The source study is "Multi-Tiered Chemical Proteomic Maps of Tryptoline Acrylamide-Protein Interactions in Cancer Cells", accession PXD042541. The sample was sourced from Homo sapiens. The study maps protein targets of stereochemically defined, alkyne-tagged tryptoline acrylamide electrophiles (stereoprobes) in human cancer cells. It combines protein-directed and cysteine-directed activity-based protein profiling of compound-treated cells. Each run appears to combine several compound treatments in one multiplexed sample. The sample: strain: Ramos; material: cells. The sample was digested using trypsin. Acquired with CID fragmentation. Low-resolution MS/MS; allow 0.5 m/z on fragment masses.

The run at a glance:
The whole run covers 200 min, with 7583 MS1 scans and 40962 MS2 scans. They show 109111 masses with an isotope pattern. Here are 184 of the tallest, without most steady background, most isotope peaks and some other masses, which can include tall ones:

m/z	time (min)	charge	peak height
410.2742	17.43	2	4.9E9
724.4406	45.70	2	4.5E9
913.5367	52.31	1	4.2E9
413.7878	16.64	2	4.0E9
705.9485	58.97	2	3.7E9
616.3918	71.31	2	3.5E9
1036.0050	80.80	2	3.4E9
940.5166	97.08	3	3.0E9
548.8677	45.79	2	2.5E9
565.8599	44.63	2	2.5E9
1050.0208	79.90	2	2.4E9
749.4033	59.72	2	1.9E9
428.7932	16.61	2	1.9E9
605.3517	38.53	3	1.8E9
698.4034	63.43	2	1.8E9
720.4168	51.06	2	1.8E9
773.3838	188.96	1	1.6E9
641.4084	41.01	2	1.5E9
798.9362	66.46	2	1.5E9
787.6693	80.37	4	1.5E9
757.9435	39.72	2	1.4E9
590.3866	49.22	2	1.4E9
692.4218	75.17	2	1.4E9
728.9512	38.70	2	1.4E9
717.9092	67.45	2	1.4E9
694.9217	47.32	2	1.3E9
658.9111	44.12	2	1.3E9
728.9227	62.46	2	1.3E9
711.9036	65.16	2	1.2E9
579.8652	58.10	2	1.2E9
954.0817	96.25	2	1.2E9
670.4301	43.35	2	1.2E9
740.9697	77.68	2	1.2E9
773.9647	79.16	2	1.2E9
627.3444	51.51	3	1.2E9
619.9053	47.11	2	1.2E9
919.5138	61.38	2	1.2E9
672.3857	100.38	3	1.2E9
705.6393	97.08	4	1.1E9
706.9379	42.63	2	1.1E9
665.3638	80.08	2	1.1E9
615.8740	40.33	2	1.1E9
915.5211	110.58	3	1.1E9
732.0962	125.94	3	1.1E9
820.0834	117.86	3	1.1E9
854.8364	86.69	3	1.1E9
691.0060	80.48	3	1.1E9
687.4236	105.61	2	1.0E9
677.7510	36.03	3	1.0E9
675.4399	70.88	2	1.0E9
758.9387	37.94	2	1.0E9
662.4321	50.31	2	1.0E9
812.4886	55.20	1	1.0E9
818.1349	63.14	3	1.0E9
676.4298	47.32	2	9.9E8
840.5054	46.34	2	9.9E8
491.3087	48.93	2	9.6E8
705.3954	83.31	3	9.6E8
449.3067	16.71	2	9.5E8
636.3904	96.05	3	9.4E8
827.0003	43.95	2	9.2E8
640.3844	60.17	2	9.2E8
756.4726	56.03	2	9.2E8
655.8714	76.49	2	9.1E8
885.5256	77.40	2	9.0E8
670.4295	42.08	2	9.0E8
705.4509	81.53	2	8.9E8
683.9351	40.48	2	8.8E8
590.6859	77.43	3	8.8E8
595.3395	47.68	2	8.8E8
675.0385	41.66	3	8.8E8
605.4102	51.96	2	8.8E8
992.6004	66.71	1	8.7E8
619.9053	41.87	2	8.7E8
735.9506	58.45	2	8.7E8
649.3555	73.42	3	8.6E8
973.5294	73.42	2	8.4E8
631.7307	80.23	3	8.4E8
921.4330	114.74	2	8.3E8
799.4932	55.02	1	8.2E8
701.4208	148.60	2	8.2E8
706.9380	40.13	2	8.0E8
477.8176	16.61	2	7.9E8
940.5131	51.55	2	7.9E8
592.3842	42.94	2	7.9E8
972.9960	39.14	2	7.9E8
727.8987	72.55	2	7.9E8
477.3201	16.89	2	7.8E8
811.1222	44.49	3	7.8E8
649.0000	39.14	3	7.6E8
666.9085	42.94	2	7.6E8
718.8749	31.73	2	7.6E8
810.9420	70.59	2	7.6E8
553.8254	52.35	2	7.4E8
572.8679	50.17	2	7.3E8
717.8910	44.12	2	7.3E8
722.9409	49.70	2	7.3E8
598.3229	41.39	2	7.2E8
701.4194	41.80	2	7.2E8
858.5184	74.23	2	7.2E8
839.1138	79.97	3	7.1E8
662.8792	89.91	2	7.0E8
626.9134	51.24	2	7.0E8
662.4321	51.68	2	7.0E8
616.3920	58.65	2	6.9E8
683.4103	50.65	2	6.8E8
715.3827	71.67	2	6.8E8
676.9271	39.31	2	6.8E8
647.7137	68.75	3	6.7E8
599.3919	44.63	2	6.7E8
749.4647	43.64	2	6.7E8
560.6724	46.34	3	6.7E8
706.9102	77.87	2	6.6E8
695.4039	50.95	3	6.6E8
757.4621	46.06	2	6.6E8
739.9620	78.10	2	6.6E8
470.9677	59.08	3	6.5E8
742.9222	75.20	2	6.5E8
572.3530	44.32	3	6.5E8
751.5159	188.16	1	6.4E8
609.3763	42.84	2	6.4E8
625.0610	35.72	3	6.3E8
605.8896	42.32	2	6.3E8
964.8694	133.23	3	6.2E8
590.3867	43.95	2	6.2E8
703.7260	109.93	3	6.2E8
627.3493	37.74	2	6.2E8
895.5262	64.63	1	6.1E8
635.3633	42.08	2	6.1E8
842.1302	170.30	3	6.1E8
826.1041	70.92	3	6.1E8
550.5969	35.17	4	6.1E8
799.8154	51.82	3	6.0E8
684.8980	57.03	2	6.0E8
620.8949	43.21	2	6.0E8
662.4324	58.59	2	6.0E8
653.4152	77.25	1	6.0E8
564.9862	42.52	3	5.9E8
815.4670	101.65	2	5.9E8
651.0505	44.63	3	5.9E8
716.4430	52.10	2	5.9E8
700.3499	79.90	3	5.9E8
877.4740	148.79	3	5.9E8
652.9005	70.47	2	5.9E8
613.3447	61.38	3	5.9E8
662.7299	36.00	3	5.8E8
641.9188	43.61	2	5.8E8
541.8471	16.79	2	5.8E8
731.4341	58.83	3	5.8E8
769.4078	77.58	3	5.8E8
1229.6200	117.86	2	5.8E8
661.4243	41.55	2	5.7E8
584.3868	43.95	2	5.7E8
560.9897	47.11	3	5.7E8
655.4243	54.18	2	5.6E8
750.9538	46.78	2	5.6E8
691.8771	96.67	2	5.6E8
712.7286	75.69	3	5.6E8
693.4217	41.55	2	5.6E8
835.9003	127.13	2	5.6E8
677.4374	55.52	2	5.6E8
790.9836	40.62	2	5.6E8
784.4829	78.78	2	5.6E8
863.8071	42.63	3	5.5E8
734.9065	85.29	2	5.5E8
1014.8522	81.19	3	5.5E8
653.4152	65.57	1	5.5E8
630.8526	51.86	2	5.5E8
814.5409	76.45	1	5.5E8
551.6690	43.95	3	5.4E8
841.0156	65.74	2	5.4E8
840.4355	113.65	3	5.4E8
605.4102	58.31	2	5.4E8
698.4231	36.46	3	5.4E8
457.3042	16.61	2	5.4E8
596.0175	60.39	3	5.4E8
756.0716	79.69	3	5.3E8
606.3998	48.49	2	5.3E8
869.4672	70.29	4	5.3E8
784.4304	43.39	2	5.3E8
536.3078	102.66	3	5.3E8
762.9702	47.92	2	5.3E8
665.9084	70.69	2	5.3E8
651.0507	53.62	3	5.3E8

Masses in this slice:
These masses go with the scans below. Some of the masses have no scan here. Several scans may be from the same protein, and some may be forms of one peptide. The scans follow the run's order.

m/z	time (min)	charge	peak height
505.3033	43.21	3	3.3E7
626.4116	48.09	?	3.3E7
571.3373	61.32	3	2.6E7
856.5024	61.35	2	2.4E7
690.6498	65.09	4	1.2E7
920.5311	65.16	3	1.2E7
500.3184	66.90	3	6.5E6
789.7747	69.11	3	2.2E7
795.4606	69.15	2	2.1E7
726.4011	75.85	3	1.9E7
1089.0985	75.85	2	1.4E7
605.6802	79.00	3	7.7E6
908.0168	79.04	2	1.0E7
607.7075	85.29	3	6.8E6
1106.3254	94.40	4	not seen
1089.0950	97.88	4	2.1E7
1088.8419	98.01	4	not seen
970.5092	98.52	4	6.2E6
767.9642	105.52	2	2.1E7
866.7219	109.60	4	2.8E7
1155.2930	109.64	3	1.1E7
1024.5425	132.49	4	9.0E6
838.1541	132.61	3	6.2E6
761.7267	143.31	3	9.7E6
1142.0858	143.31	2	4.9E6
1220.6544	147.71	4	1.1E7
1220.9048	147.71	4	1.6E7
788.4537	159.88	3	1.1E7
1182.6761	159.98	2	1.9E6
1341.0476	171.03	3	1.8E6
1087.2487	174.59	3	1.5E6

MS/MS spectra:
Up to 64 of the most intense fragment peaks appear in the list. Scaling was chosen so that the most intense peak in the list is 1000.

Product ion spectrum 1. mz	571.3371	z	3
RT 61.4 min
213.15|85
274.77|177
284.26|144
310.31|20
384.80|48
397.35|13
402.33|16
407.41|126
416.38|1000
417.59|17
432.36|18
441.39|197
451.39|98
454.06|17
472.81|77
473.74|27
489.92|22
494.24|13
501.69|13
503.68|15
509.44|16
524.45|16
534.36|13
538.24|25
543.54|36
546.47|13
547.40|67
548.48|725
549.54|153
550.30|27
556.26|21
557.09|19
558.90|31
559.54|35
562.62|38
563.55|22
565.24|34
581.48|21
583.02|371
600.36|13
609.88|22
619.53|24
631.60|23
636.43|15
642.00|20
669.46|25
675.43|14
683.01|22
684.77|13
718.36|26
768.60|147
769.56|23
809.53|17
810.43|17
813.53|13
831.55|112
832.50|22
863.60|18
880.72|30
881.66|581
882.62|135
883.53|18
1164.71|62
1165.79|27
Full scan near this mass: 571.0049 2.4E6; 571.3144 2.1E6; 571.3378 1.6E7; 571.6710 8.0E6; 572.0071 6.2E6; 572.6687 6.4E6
Peak assignments: y1 +K(tmtpro) 451.39, y2 +P 548.48, y2^2 274.77, y3 +A 619.53, y5 +PD 831.55, y5^2 416.38, y6^2 +L 472.81, b4 669.46, b5 +V 768.60, b5^2 384.80, b6 +L 881.66, b6^2 441.39, b7^2 +P 489.92, b8^2 +D 547.40, b9 +A 1164.71, b9^2 583.02, b10^2 +P 631.60, y5-H2O^2 407.41, y2 iso1 549.54, b5 iso1 769.56, y5 iso1 832.50, b6 iso1 882.62, b9 iso1 1165.79
Shortlist:
1) (tmtpro)-YGSGVLPDAPK(tmtpro) (0.99)

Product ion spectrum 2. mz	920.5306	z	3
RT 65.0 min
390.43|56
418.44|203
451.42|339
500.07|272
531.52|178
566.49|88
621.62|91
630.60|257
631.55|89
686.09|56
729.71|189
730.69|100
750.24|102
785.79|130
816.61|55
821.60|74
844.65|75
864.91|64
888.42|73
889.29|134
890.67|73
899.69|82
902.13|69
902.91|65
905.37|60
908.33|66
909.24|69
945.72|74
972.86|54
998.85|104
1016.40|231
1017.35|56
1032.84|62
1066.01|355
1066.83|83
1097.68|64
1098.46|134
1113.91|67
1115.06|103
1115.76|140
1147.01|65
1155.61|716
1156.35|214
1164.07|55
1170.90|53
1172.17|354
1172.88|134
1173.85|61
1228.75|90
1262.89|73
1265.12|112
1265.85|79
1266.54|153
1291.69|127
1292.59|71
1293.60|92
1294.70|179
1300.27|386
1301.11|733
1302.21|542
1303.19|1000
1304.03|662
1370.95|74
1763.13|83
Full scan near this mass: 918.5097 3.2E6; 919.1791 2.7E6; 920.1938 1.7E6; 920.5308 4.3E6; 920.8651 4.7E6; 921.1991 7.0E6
Peak assignments: y1 +K(tmtpro) 451.42, y2 +D 566.49, y3 +K(tmtpro) 998.85, y3^2 500.07, y4 +D 1113.91, y5^2 +Q 621.62, y6 +E 1370.95, y6^2 686.09, y7^2 +Q 750.24, y8^2 +A 785.79, y10^2 +SA 864.91, y11^2 +S 908.33, y12^2 +E 972.86, y13^2 +S 1016.40, y14^2 +V 1066.01, y15^2 +V 1115.06, b1 +(tmtpro)-L 418.44, b2 +L 531.52, b3 +V 630.60, b4 +V 729.71, b5 +S 816.61, b6 +E 945.72, b7 +S 1032.84, b15^2 1097.68, b16^2 +D 1155.61, b9-H2O 1172.88, a1 390.43, b4 iso1 730.69, b9-H2O iso1 1173.85
Shortlist:
1) (tmtpro)-LLVVSESSAAQEQDK(tmtpro)DK(tmtpro) (0.99)

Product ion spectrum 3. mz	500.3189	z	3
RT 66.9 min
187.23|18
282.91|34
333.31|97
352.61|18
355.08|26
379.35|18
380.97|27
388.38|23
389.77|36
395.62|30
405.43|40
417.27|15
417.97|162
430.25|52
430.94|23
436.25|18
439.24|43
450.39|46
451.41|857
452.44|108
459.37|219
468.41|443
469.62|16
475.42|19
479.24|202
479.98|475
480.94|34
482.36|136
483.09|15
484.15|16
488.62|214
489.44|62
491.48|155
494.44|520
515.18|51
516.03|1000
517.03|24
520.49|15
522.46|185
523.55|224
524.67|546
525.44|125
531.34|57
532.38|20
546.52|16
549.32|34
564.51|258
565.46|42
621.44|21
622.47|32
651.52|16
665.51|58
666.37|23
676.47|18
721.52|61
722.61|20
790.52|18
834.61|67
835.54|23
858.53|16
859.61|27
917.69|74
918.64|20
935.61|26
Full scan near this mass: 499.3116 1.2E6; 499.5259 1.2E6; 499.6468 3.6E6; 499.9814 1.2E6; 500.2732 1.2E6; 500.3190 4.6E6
Peak assignments: y1 +K(tmtpro) 451.41, y2 +I 564.51, y2^2 282.91, y3 +T 665.51, y3^2 333.31, y4^2 +L 389.77, b3 +(tmtpro)-TTD 622.47, b4 +V 721.52, b5 +L 834.61, b5^2 417.97, b6 +T 935.61, b6^2 468.41, b7^2 +I 524.67, b6-H2O 917.69, b6-H2O^2 459.37, b7-H2O^2 516.03, precursor-H2O^3 494.44, y1 iso1 452.44, y2 iso1 565.46, y3 iso1 666.37, b4 iso1 722.61, b5 iso1 835.54, b6-H2O iso1 918.64
Shortlist:
1) (tmtpro)-TTDVLTIK(tmtpro) (0.99)

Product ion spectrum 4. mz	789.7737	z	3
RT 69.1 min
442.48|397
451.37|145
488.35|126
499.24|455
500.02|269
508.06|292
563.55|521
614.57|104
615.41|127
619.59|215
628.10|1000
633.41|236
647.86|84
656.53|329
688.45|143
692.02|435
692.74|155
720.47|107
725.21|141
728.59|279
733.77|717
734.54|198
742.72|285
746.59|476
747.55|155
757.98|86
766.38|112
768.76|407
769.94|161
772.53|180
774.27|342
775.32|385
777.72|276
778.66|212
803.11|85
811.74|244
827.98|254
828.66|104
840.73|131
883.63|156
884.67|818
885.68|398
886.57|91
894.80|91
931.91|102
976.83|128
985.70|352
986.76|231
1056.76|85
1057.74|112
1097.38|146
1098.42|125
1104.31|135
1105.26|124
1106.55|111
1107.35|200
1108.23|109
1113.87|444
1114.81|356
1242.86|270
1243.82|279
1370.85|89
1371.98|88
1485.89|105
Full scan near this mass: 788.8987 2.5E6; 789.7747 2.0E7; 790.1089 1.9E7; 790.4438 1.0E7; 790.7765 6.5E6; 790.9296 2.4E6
Peak assignments: y4 488.35, y6 +SL 688.45, y8 +PV 884.67, y9 +T 985.70, y10 +A 1056.76, y11 +G 1113.87, y12 +E 1242.86, y13 +Q 1370.85, y15^2 +HN 811.74, b4 633.41, b5 +I 746.59, b6 +H 883.63, b6^2 442.48, b8^2 +NQ 563.55, b9^2 +E 628.10, b10^2 +G 656.53, b11^2 +A 692.02, b12^2 +T 742.72, b14^2 +PV 840.73, b19^2 1097.38, b4-H2O 615.41, b5-H2O 728.59, b5 iso1 747.55, y8 iso1 885.68, y9 iso1 986.76, y11 iso1 1114.81, y13 iso1 1371.98
Shortlist:
1) (tmtpro)-GALSIHNQEGATPVSLALER (0.99)

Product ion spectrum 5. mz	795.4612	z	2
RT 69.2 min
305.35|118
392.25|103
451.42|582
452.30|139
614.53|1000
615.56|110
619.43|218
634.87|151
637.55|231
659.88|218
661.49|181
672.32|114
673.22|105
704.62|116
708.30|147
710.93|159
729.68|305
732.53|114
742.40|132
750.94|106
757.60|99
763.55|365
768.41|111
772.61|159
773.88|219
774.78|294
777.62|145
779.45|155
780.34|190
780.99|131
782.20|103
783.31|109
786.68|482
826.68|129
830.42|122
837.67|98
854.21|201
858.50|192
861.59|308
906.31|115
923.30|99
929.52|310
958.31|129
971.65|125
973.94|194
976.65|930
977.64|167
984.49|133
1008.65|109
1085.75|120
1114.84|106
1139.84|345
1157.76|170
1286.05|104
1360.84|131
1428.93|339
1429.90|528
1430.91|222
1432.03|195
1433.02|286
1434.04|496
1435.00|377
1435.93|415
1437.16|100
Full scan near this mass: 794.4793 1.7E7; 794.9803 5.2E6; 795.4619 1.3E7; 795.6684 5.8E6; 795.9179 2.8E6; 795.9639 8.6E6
Peak assignments: y1 +K(tmtpro) 451.42, y2 +Y 614.53, y3 +D 729.68, y4 +E 858.50, y5 +L 971.65, y6 +N 1085.75, b1 +(tmtpro)-S 392.25, b3 +LN 619.43, b4 +L 732.53, b5 +E 861.59, b6 +D 976.65, b7 +Y 1139.84, precursor-H2O^2 786.68, y1 iso1 452.30, y2 iso1 615.56, b6 iso1 977.64
Shortlist:
1) (tmtpro)-SLNLEDYK(tmtpro) (0.99)

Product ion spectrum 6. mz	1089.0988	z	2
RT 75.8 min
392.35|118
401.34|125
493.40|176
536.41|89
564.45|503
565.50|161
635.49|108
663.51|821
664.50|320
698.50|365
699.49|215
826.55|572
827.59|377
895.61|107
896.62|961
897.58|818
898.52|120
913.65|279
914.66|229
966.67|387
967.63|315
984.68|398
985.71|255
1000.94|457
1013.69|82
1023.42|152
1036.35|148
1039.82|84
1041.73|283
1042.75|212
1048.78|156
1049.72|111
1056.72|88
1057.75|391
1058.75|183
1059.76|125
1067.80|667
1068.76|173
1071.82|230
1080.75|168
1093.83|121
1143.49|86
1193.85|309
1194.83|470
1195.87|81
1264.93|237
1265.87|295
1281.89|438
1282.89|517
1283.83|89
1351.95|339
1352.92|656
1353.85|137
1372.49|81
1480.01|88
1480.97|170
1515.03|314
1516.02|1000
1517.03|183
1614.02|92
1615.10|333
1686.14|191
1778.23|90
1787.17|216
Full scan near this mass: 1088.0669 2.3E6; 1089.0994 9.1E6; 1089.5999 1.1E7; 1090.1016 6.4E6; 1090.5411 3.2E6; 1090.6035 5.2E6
Peak assignments: y3 +PER 401.34, y6 +PSL 698.50, y8 +PT 896.62, y11 +TPV 1193.85, y12 +A 1264.93, y13 +S 1351.95, y14 +Y 1515.03, y15 +V 1614.02, b1 +(tmtpro)-S 392.35, b2 +T 493.40, b3 +A 564.45, b4 +V 663.51, b5 +Y 826.55, b6 +S 913.65, b7 +A 984.68, b10 +TPV 1281.89, b12 +PT 1480.01, b6-H2O 895.61, b7-H2O 966.67, b8-H2O 1067.80, a3 536.41, a4 635.49, a8 1057.75, b3 iso1 565.50, b4 iso1 664.50, y6 iso1 699.49, b5 iso1 827.59, b7 iso1 985.71, b8-H2O iso1 1068.76
Shortlist:
1) (tmtpro)-STAVYSATPVPTPSLPER (0.99)

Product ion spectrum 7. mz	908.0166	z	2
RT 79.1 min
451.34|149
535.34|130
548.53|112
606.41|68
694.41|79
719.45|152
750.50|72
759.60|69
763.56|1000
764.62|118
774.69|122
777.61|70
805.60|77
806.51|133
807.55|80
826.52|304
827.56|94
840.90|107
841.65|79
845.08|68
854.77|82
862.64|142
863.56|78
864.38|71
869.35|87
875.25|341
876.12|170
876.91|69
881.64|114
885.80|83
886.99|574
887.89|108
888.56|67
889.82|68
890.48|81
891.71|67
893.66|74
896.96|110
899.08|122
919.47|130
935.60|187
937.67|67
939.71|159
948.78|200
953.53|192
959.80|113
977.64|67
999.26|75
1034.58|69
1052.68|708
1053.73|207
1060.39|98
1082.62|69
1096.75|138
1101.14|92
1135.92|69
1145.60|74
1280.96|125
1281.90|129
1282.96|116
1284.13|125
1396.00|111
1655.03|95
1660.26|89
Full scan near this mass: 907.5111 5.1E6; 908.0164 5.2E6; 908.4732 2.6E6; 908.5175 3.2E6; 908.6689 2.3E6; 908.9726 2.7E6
Peak assignments: y1 +K(tmtpro) 451.34, y4 +PSQ 763.56, y5 +V 862.64, y7 +SF 1096.75, y9 +AL 1280.96, y10 +D 1396.00, b2 +(tmtpro)-DD 535.34, b3 +A 606.41, b4 +L 719.45, b5 +S 806.51, b6 +F 953.53, b7 +V 1052.68, b6-H2O 935.60, b7-H2O 1034.58, precursor-H2O^2 899.08, y4 iso1 764.62, b5 iso1 807.55, y5 iso1 863.56, b7 iso1 1053.73
Shortlist:
1) (tmtpro)-DDALSFVPSQK(tmtpro) (0.99)

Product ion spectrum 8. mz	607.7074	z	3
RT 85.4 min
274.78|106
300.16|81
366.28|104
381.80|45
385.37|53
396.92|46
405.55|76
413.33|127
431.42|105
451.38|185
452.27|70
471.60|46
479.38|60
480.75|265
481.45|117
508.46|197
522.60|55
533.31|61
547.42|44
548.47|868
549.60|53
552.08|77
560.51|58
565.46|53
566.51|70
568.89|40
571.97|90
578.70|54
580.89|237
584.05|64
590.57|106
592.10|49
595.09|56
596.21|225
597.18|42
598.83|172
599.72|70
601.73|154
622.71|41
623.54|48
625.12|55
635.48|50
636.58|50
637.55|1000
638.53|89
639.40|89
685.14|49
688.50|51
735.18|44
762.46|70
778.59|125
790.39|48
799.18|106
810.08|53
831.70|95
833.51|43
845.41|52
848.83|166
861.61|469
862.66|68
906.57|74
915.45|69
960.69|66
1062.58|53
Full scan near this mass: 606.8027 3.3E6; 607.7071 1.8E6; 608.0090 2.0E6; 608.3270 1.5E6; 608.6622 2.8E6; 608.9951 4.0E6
Peak assignments: y1 +K(tmtpro) 451.38, y2 +P 548.47, y2^2 274.78, y6 960.69, y6^2 480.75, b5 762.46, b6 +V 861.61, b6^2 431.42, b9^2 +PSD 580.89, b10^2 +I 637.55, b9-H2O^2 571.97, precursor-H2O^3 601.73, y1 iso1 452.27, y2 iso1 549.60, b6 iso1 862.66
Shortlist:
1) (tmtpro)-SASLVVPSDIPK(tmtpro) (0.90)

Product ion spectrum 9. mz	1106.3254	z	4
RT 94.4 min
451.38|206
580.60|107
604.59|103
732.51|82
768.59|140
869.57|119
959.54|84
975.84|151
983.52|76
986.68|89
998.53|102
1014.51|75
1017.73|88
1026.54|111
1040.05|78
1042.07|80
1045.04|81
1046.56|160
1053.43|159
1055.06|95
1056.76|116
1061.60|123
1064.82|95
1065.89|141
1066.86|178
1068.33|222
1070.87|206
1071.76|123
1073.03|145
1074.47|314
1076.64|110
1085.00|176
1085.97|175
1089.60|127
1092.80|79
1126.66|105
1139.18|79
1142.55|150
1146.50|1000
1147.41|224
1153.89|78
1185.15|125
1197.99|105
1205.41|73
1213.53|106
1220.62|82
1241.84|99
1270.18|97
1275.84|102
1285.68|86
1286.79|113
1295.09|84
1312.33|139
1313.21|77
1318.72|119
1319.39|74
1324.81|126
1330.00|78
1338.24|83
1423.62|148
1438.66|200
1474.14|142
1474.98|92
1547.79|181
Peak assignments: y1 +K(tmtpro) 451.38, y2 +E 580.60, y4 +ST 768.59, y5 +T 869.57, y6 +E 998.53, y8 +NE 1241.84, b3 +(tmtpro)-ISV 604.59, b7 1046.56, b10 +PAA 1285.68, b17^2 1146.50, b25^2 1547.79, y16^2 or y23^3 1017.73, b8-NH3 or y27^3 1126.66
Shortlist:
1) (tmtpro)-ISVPNC(cam)APAASSLDGN(deam)K(tmtpro)PAESSLAFSNEETSTEK(tmtpro) (0.45)
2) (tmtpro)-ISVPNC(cam)APAASSLDGNK(tmtpro)PAESSLAFSNEETSTEK(tmtpro) via the M+1 peak (0.30)
The 1 Da shift has two readings: isotope or deamidation.

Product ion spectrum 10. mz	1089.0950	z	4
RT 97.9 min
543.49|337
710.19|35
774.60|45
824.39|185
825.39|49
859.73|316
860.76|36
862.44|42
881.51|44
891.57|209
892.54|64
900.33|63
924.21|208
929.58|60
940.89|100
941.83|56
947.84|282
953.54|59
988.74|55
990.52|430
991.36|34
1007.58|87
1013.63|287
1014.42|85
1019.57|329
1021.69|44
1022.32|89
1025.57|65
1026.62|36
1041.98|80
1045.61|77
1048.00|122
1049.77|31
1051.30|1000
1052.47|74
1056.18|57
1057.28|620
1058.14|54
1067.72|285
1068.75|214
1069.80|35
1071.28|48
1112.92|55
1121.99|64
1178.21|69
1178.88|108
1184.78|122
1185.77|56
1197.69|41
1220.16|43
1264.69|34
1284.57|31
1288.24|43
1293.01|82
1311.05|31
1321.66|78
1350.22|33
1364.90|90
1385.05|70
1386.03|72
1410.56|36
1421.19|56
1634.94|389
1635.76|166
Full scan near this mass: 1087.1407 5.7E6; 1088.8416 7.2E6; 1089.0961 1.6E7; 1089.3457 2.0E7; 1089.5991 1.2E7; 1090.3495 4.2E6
Peak assignments: y9 891.57, y11^2 +PP 543.49, y12 +V 1184.78, y22^2 1056.18, b9^2 824.39, b10^2 +A 859.73, b13^2 +PQV 1022.32, b16^2 +SLL 1178.88, b18^2 +TQ 1293.01, b20^2 +GG 1350.22, b21^2 +A 1386.03, b21^3 924.21, b22^2 +A 1421.19, b22^3 947.84, b24^3 +QS 1019.57, b25^3 +L 1057.28, b26^2 +V 1634.94, b35^3 1364.90, b23^3 or y21-H2O^2 990.52, y9 iso1 892.54, y12 iso1 1185.77
Shortlist:
1) (tmtpro)-AETEHN(deam)K(tmtpro)EVAPQVSLLTQGGAAQSLVPPGASLATESR (0.65)
2) (tmtpro)-AETEHNK(tmtpro)EVAPQVSLLTQGGAAQSLVPPGASLATESR via the M+1 peak (0.10)
3) (tmtpro)-AETEHNK(tmtpro)EVAPQVSLLTQ(deam)GGAAQSLVPPGASLATESR (0.05)
4) (tmtpro)-AETEHNK(tmtpro)EVAPQ(deam)VSLLTQGGAAQSLVPPGASLATESR (0.05)
The 1 Da shift has two readings: isotope or deamidation.

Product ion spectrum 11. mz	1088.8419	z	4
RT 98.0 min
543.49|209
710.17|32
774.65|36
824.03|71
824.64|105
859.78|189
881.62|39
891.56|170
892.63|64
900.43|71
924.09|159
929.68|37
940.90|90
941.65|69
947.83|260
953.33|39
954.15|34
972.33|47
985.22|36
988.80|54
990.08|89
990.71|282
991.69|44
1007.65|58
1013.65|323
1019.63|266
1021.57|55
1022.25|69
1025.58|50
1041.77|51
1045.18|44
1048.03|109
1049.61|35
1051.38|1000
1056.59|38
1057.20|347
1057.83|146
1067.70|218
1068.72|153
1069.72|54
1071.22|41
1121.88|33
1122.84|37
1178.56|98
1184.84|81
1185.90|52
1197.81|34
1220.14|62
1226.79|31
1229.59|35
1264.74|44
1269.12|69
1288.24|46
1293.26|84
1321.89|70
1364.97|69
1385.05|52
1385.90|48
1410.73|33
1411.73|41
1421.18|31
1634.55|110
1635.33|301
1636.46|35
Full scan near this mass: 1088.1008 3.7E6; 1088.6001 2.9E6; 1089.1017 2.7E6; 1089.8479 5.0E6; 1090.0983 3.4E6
Peak assignments: y9 891.56, y11^2 +PP 543.49, y12 +V 1184.84, b8^2 774.65, b9^2 +V 824.03, b10^2 +A 859.78, b13^2 +PQV 1021.57, b16^2 +SLL 1178.56, b21^3 924.09, b22^3 +A 947.83, b24^3 +QS 1019.63, b25^3 +L 1057.20, b26^2 +V 1634.55, y9 iso1 892.63, y12 iso1 1185.90
Shortlist:
1) (tmtpro)-AETEHNK(tmtpro)EVAPQVSLLTQGGAAQSLVPPGASLATESR (0.99)

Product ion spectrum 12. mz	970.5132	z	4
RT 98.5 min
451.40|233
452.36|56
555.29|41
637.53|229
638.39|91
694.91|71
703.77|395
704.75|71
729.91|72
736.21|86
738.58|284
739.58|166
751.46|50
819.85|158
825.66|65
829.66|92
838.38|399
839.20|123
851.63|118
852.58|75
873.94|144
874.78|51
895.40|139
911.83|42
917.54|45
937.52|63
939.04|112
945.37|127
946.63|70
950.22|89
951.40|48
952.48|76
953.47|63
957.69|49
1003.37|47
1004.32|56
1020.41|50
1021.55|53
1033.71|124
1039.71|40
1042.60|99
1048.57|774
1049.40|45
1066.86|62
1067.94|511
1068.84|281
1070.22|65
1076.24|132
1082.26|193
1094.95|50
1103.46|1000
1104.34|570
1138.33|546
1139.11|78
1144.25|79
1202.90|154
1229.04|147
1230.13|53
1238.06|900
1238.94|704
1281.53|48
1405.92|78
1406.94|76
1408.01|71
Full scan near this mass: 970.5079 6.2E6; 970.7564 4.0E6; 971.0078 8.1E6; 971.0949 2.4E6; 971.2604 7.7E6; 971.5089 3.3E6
Peak assignments: y1 +K(tmtpro) 451.40, y2 +W 637.53, y3 +T 738.58, y4 +L 851.63, y6 +SQ 1066.86, y9 +PQN 1405.92, y9^2 703.77, y12^2 +PTA 838.38, y13^2 +A 873.94, y22^3 1033.71, b10^2 895.40, b13^2 +DTE 1067.94, b14^2 +A 1103.46, b17^2 +PTA 1238.06, y1 iso1 452.36, y2 iso1 638.39, y3 iso1 739.58, y4 iso1 852.58, y9 iso1 1406.94
Shortlist:
1) (tmtpro)-MPTFESEETK(tmtpro)DTEAPTAPQNSQLTWK(tmtpro) (0.90)

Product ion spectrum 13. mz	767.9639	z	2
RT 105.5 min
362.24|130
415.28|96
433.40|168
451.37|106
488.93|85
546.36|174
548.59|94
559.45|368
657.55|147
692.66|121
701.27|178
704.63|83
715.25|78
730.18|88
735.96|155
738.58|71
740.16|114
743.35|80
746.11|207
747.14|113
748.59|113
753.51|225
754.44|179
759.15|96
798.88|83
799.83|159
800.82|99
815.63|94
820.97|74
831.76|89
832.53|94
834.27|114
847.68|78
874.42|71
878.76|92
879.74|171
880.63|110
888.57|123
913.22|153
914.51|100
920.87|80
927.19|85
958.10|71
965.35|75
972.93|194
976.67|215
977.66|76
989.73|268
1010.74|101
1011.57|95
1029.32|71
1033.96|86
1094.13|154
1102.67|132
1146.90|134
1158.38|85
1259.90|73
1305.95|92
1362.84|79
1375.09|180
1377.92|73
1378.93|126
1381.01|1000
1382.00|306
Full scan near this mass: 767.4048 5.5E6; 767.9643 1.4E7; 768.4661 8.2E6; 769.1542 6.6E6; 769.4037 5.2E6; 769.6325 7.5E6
Peak assignments: y5 559.45, y8 +TVE 888.57, y9 +T 989.73, y10 +L 1102.67, b1 +(tmtpro)-G 362.24, b2 +A 433.40, b3 +L 546.36, b5 +TT 748.59, b6 +V 847.68, b7 +E 976.67, b9 +GL 1146.90, b10 +I 1259.90, b2-H2O 415.28, precursor-H2O^2 759.15, b7 iso1 977.66
Shortlist:
1) (tmtpro)-GALTTVEGLITR (0.99)

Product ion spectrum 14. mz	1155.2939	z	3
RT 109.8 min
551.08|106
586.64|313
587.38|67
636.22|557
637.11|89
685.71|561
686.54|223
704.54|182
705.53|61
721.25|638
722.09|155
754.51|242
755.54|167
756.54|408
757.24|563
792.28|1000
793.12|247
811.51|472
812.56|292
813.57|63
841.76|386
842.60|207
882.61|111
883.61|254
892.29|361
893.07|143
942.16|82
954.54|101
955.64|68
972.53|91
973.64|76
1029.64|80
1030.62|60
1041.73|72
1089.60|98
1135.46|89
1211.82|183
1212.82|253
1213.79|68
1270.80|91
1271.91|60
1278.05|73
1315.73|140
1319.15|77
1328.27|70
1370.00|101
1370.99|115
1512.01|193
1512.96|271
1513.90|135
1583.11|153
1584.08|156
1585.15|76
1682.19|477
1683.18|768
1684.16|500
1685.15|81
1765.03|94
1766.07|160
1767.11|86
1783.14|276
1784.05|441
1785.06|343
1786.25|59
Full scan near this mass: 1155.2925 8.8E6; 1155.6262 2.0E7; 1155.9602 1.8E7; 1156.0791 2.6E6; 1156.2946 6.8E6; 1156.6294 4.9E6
Peak assignments: y8 754.51, y9 +G 811.51, y10 +A 882.61, y15 1211.82, y22 1783.14, y22^2 892.29, b4 704.54, b7 +PVE 1029.64, b8^2 +A 551.08, b9^2 +A 586.64, b10 +V 1270.80, b10^2 636.22, b11 +V 1370.00, b11^2 685.71, b12^2 +A 721.25, b14 +AA 1583.11, b14^2 792.28, b15 +V 1682.19, b15^2 841.76, b25^2 1212.82, y22-H2O 1765.03, y22-NH3 1766.07, y19^2 or b13^2 756.54, b4 iso1 705.53, y9 iso1 812.56, b7 iso1 1030.62, b10 iso1 1271.91, b14 iso1 1584.08, y22-NH3 iso1 1767.11
Shortlist:
1) (ac)-AASK(tmtpro)PVEAAVVAAAVPSSGSGVGGGGTAGPGTGGLPR (0.90)

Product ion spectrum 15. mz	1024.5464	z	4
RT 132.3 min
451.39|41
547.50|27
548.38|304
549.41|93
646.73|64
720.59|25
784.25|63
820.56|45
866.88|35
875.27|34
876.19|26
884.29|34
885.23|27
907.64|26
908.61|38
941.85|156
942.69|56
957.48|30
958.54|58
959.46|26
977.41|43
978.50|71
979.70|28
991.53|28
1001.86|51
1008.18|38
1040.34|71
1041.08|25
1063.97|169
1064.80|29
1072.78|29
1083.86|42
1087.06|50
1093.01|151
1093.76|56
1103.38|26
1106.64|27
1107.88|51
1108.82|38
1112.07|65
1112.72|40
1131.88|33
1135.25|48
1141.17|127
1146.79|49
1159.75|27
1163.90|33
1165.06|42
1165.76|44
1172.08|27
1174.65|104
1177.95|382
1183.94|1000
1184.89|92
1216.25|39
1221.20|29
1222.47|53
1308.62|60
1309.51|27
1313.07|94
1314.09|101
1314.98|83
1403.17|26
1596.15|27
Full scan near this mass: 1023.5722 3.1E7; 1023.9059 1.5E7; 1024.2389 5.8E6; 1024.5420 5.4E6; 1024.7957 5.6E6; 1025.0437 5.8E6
Peak assignments: y1 +K(tmtpro) 451.39, y2 +P 548.38, y5 +GSQ 820.56, y6 +S 907.64, y8 +DA 1093.76, y16^2 1165.06, y26^3 1174.65, b13^2 941.85, b23^3 1093.01, b22^3 or y14-NH3^2 1063.97, y2 iso1 549.41
Shortlist:
1) (tmtpro)-RIEEFLAQFQSLDAETK(tmtpro)EEEDASGSQPK(tmtpro) (0.99)

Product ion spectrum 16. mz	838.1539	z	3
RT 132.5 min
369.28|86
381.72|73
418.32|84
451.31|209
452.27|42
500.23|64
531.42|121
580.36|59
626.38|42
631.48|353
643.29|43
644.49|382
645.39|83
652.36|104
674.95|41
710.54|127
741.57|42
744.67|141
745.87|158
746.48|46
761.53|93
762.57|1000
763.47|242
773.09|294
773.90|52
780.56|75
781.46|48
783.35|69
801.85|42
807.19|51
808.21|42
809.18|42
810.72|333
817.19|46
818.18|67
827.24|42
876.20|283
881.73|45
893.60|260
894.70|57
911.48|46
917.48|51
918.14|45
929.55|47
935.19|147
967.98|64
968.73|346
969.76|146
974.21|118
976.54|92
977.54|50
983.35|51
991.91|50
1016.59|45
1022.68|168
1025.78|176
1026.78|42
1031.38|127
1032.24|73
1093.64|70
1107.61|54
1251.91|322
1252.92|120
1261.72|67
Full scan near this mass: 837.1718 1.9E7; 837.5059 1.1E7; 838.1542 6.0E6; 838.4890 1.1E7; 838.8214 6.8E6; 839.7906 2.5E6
Peak assignments: y1 +K(tmtpro) 451.31, y4 +PDV 762.57, y5 +M 893.60, y6 +E 1022.68, y7 +A 1093.64, y9 +PA 1261.72, y9^2 631.48, y11^2 +PE 744.67, y12^2 +G 773.09, y15^2 +PVQ 935.19, b1 +(tmtpro)-I 418.32, b2 +I 531.42, b3 +L 644.49, b4 +P 741.57, b6 +VQ 968.73, b7 +G 1025.78, b9 +PE 1251.91, b10^2 +P 674.95, b11^2 +A 710.54, b12^2 +A 745.87, b13^2 +E 810.72, b14^2 +M 876.20, y1 iso1 452.27, b3 iso1 645.39, y4 iso1 763.47, y5 iso1 894.70, b6 iso1 969.76, b7 iso1 1026.78, b9 iso1 1252.92
Shortlist:
1) (tmtpro)-IILPVQGPEPAAEMPDVK(tmtpro) (0.99)

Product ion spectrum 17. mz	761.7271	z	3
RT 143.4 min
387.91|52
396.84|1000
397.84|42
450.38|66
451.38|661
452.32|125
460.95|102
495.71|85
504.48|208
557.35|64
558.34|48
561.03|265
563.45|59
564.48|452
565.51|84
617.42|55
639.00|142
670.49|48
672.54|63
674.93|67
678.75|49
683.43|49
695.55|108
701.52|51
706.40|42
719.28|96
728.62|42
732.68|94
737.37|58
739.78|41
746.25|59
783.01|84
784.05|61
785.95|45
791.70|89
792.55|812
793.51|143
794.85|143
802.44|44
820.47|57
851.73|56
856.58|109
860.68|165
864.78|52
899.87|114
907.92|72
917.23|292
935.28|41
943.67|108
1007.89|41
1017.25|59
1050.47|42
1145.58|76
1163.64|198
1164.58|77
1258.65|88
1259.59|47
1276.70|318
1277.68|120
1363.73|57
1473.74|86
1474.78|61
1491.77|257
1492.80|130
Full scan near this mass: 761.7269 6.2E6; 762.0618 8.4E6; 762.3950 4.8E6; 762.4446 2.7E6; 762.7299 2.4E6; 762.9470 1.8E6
Peak assignments: y1 +K(tmtpro) 451.38, y2 +L 564.48, y3 +M 695.55, y4 +P 792.55, y4^2 396.84, y5^2 +Q 460.95, y6^2 +S 504.48, y7^2 +I 561.03, y8^2 +I 617.42, y9^2 +D 674.93, y10^2 +D 732.68, y11^2 +T 783.01, y12^2 +F 856.58, y13^2 +S 899.87, y14^2 +S 943.67, y15^2 +F 1017.25, b6 719.28, b7 +T 820.47, b9 +DD 1050.47, b10 +I 1163.64, b11 +I 1276.70, b11^2 639.00, b12 +S 1363.73, b13 +Q 1491.77, b14^2 +P 794.85, b15^2 +M 860.68, b16^2 +L 917.23, b7-H2O 802.44, b10-H2O 1145.58, b11-H2O 1258.65, b13-H2O 1473.74, b13-H2O^2 737.37, b14-H2O^2 785.95, y1 iso1 452.32, y2 iso1 565.51, y4 iso1 793.51, b10 iso1 1164.58, b11-H2O iso1 1259.59, b11 iso1 1277.68, b13-H2O iso1 1474.78, b13 iso1 1492.80
Shortlist:
1) SYFSSFTDDIISQPMLK(tmtpro) (0.99)

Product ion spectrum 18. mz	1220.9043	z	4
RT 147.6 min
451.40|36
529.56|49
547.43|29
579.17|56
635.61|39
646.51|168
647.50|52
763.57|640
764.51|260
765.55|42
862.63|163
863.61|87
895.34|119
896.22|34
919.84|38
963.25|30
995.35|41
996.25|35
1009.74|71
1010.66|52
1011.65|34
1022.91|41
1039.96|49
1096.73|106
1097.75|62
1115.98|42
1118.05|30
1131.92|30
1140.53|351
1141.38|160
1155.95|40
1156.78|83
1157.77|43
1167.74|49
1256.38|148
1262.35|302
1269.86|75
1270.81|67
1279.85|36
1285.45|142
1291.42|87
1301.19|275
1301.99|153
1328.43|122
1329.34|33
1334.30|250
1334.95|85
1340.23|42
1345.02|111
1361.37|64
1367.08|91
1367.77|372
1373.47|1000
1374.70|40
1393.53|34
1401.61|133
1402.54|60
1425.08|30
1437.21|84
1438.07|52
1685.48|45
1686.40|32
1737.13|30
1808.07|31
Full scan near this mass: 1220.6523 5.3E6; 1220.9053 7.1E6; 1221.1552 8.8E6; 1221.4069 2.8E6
Peak assignments: y1 +K(tmtpro) 451.40, y4 +PSQ 763.57, y5 +V 862.63, y6 +F 1009.74, y7 +S 1096.73, y13^2 1022.91, y19^2 1301.19, y21^2 +N(deam)S 1401.61, y22^2 +A 1437.21, b2 +(tmtpro)-EL 547.43, b3 +V 646.51, b8 1156.78, b9 +I 1269.86, b19^2 1140.53, b27^2 1685.48, b3 iso1 647.50, y4 iso1 764.51, y5 iso1 863.61, y6 iso1 1010.66, y7 iso1 1097.75, b8 iso1 1157.77, b9 iso1 1270.81
Shortlist:
1) (tmtpro)-ELVPDQAVISDSTFSLAN(deam)SPGSESVTK(tmtpro)DDALSFVPSQK(tmtpro) via the M+1 peak (0.50)
2) (tmtpro)-ELVPDQ(deam)AVISDSTFSLANSPGSESVTK(tmtpro)DDALSFVPSQK(tmtpro) via the M+1 peak (0.15)
3) (tmtpro)-ELVPDQAVISDSTFSLANSPGSESVTK(tmtpro)DDALSFVPSQ(deam)K(tmtpro) via the M+1 peak (0.15)

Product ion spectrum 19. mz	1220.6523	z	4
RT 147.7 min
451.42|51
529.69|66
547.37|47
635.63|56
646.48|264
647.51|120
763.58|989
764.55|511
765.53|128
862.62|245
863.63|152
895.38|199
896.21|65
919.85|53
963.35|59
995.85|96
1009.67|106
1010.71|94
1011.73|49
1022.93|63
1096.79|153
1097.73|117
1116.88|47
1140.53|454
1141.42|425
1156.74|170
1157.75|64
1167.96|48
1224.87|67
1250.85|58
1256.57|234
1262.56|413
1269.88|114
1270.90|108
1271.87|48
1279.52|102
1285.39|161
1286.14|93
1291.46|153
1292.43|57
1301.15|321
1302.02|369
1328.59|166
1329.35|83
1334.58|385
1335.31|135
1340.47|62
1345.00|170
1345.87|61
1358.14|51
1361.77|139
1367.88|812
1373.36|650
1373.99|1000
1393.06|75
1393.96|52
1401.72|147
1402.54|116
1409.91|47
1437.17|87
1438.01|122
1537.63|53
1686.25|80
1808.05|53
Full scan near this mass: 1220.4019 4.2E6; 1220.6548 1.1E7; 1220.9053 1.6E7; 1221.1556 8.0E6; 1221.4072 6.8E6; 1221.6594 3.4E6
Peak assignments: y1 +K(tmtpro) 451.42, y19^2 1301.15, y20^2 +S 1345.00, y21^2 +N 1401.72, y22^2 +A 1437.17, y24^2 +SL 1537.63, b2 +(tmtpro)-EL 547.37, b3 +V 646.48, b8 1156.74, b9 +I 1269.88, b9^2 635.63, b18^2 1096.79, b19^2 +S 1140.53, b3 iso1 647.51, b8 iso1 1157.75, b9 iso1 1270.90
Shortlist:
1) (tmtpro)-ELVPDQAVISDSTFSLANSPGSESVTK(tmtpro)DDALSFVPSQ(deam)K(tmtpro) (0.40)
2) (tmtpro)-ELVPDQAVISDSTFSLAN(deam)SPGSESVTK(tmtpro)DDALSFVPSQK(tmtpro) (0.30)
These differ only in where the modification sits.

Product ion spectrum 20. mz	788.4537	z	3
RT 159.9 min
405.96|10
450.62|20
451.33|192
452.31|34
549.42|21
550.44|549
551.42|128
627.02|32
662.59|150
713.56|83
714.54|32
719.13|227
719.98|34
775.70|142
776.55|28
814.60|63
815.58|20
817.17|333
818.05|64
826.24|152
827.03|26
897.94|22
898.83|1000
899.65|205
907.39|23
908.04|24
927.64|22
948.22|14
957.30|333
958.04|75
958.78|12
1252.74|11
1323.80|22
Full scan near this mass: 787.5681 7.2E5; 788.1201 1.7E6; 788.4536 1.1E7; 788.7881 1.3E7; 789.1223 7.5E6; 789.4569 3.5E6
Peak assignments: y1 +K(tmtpro) 451.33, y2 +V 550.44, y3 +Y 713.56, y4 +T 814.60, y5 +L 927.64, b9 1252.74, b9^2 627.02, b10 +A 1323.80, b10^2 662.59, b11^2 +I 719.13, b12^2 +L 775.70, b13^2 +T 826.24, b14^2 +Y 907.39, b15^2 +V 957.30, b13-H2O^2 817.17, b14-H2O^2 898.83, y1 iso1 452.31, y2 iso1 551.42, y3 iso1 714.54, y4 iso1 815.58
Shortlist:
1) (tmtpro)-IAFTDADDVAILTYVK(tmtpro) (0.90)

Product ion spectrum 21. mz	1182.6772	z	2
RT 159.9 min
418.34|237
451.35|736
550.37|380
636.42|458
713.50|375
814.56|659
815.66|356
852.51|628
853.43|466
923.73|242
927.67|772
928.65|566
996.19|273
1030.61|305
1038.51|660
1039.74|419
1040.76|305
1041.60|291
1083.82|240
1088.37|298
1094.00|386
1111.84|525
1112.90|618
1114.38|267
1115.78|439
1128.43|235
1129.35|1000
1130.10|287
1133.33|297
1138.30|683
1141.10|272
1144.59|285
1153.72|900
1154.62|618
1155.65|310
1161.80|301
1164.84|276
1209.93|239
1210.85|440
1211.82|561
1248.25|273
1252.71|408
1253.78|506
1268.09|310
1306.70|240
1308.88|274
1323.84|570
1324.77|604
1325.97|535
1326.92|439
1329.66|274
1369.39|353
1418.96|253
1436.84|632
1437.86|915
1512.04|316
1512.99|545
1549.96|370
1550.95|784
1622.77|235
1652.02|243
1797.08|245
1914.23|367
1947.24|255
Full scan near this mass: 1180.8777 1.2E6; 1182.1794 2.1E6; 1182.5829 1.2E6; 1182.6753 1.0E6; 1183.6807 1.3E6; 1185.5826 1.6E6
Peak assignments: y1 +K(tmtpro) 451.35, y2 +V 550.37, y3 +Y 713.50, y4 +T 814.56, y5 +L 927.67, y6 +I 1040.76, y7 +A 1111.84, y8 +V 1210.85, y11 +ADD 1512.04, b1 +(tmtpro)-I 418.34, b3 +AF 636.42, b5 +TD 852.51, b6 +A 923.73, b7 +D 1038.51, b8 +D 1153.72, b9 +V 1252.71, b10 +A 1323.84, b11 +I 1436.84, b12 +L 1549.96, y9-NH3 1308.88, b10-NH3 1306.70, b11-H2O 1418.96, y4 iso1 815.66, y5 iso1 928.65, b8 iso1 1154.62
Shortlist:
1) (tmtpro)-IAFTDADDVAILTYVK(tmtpro) via the M+1 peak (0.99)

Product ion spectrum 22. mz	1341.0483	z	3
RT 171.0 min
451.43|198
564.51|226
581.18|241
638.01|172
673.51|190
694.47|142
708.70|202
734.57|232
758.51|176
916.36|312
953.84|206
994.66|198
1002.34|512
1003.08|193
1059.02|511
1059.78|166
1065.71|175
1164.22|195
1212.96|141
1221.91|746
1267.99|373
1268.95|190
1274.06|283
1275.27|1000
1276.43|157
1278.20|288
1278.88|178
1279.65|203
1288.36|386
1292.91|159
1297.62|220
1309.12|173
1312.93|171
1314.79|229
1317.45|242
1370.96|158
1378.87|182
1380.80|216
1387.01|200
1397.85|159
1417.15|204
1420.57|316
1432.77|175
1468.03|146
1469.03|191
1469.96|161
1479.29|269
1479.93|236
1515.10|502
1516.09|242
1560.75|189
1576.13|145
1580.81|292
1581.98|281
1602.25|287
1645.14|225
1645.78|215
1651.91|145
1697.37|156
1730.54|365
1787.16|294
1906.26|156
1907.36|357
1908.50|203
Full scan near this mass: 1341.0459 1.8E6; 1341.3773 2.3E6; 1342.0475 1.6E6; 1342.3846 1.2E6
Peak assignments: y1 +K(tmtpro) 451.43, y2 +L 564.51, y4 +GL 734.57, y6 +ME 994.66, y7 +A 1065.71, y9 +SD 1267.99, y11 +AE 1468.03, y12 +L 1580.81, y15 +PLD 1906.26, y15^2 953.84, b3 +(tmtpro)-YLL 694.47, b11^2 708.70, b15^2 916.36, b17^2 +GD 1002.34, b18^2 +L 1059.02, y10-H2O 1378.87, b11-H2O 1397.85, y9 iso1 1268.95, y12 iso1 1581.98
Shortlist:
1) (tmtpro)-YLLSHGANIAAVNSDGDLPLDLAESDAMEGLLK(tmtpro) (0.99)

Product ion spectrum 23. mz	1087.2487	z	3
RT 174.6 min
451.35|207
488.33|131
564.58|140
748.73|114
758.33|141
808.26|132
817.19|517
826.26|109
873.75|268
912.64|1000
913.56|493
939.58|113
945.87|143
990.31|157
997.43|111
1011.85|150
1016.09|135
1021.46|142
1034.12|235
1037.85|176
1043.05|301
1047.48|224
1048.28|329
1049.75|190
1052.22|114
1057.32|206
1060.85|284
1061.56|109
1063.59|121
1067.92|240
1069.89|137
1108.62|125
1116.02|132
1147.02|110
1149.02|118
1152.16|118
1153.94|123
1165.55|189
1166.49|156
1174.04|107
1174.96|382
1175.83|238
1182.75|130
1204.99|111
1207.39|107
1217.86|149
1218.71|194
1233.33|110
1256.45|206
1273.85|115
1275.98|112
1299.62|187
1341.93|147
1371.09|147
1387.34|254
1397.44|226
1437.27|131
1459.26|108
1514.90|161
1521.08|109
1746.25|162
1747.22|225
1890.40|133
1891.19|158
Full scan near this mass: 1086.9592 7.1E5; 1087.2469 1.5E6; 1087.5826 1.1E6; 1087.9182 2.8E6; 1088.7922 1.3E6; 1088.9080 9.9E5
Peak assignments: y4 488.33, y8 912.64, y9 +V 1011.85, y11 +FD 1273.85, y12 +P 1371.09, y14 +GS 1514.90, y14^2 758.33, b7 1149.02, b12^2 817.19, b13 +L 1746.25, b13^2 873.75, b15 +GS 1890.40, b15^2 945.87, b17^2 +PF 1067.92, b19^2 +DV 1174.96, y8 iso1 913.56
Shortlist:
1) (tmtpro)-LLVQFQDEGGQLLGSPFDVPVDITPDR (0.90)

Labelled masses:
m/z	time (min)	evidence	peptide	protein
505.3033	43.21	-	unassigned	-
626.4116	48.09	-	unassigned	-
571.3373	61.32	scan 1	(tmtpro)-YGSGVLPDAPK(tmtpro)	RTF1
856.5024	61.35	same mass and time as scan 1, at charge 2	(tmtpro)-YGSGVLPDAPK(tmtpro)	RTF1
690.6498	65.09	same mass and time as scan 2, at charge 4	(tmtpro)-LLVVSESSAAQEQDK(tmtpro)DK(tmtpro)	AKAP13
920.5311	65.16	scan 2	(tmtpro)-LLVVSESSAAQEQDK(tmtpro)DK(tmtpro)	AKAP13
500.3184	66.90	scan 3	(tmtpro)-TTDVLTIK(tmtpro)	MRPS35
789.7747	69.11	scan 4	(tmtpro)-GALSIHNQEGATPVSLALER	AKAP13
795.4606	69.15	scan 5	(tmtpro)-SLNLEDYK(tmtpro)	RTF1
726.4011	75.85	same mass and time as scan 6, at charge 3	(tmtpro)-STAVYSATPVPTPSLPER	MRPS35
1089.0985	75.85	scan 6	(tmtpro)-STAVYSATPVPTPSLPER	MRPS35
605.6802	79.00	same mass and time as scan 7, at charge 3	(tmtpro)-DDALSFVPSQK(tmtpro)	AKAP13
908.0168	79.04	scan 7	(tmtpro)-DDALSFVPSQK(tmtpro)	AKAP13
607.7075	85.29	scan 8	(tmtpro)-SASLVVPSDIPK(tmtpro)	FRYL
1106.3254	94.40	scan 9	(tmtpro)-ISVPNC(cam)APAASSLDGN(deam)K(tmtpro)PAESSLAFSNEETSTEK(tmtpro) (only a guess)	AKAP13, if the peptide is right
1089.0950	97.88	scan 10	(tmtpro)-AETEHN(deam)K(tmtpro)EVAPQVSLLTQGGAAQSLVPPGASLATESR (uncertain)	AKAP13
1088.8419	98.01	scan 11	(tmtpro)-AETEHNK(tmtpro)EVAPQVSLLTQGGAAQSLVPPGASLATESR	AKAP13
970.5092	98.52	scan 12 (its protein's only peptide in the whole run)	(tmtpro)-MPTFESEETK(tmtpro)DTEAPTAPQNSQLTWK(tmtpro)	STRN3 (rests on one peptide)
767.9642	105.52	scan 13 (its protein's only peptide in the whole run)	(tmtpro)-GALTTVEGLITR	ZPR1 (rests on one peptide)
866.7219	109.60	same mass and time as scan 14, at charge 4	(ac)-AASK(tmtpro)PVEAAVVAAAVPSSGSGVGGGGTAGPGTGGLPR	TOMM70
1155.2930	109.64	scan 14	(ac)-AASK(tmtpro)PVEAAVVAAAVPSSGSGVGGGGTAGPGTGGLPR	TOMM70
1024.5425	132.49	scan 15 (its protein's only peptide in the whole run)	(tmtpro)-RIEEFLAQFQSLDAETK(tmtpro)EEEDASGSQPK(tmtpro)	ORC3 (rests on one peptide)
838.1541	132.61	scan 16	(tmtpro)-IILPVQGPEPAAEMPDVK(tmtpro)	AKAP13
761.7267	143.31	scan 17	SYFSSFTDDIISQPMLK(tmtpro)	TOMM70
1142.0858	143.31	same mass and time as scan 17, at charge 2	SYFSSFTDDIISQPMLK(tmtpro)	TOMM70
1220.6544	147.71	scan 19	(tmtpro)-ELVPDQAVISDSTFSLANSPGSESVTK(tmtpro)DDALSFVPSQ(deam)K(tmtpro) (only a guess)	AKAP13, if the peptide is right
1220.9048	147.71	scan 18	(tmtpro)-ELVPDQAVISDSTFSLAN(deam)SPGSESVTK(tmtpro)DDALSFVPSQK(tmtpro) via the M+1 peak (uncertain)	AKAP13
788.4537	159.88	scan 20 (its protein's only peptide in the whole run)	(tmtpro)-IAFTDADDVAILTYVK(tmtpro)	TERF2IP (rests on one peptide)
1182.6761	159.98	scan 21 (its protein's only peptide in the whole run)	(tmtpro)-IAFTDADDVAILTYVK(tmtpro) via the M+1 peak	TERF2IP (rests on one peptide)
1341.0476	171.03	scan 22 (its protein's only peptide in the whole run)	(tmtpro)-YLLSHGANIAAVNSDGDLPLDLAESDAMEGLLK(tmtpro)	PPP1R12C (rests on one peptide)
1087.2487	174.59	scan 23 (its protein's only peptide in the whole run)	(tmtpro)-LLVQFQDEGGQLLGSPFDVPVDITPDR	NLE1 (rests on one peptide)

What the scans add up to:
- Scans 1 and 5: 2 peptides of RNA polymerase-associated protein RTF1 homolog (RTF1, Q92541). These scans cover residues 624-634 and 697-704 of its 710 residues.
- Scans 2, 4, 7, 10, 11, 16 and 18: 6 peptides of A-kinase anchor protein 13 (AKAP13, Q12802). These scans cover residues 191-210, 772-809, 914-930, 993-1029 and 1335-1352 of its 2813 residues. Scans 9 and 19 may belong here too.
- Scans 3 and 6: 2 peptides of Small ribosomal subunit protein mS35 (MRPS35, P82673). These scans cover residues 23-40 and 201-208 of its 323 residues.
- Scans 14 and 17: 2 peptides of Mitochondrial import receptor subunit TOM70 (TOMM70, O94826). These scans cover residues 2-38 and 259-275 of its 608 residues.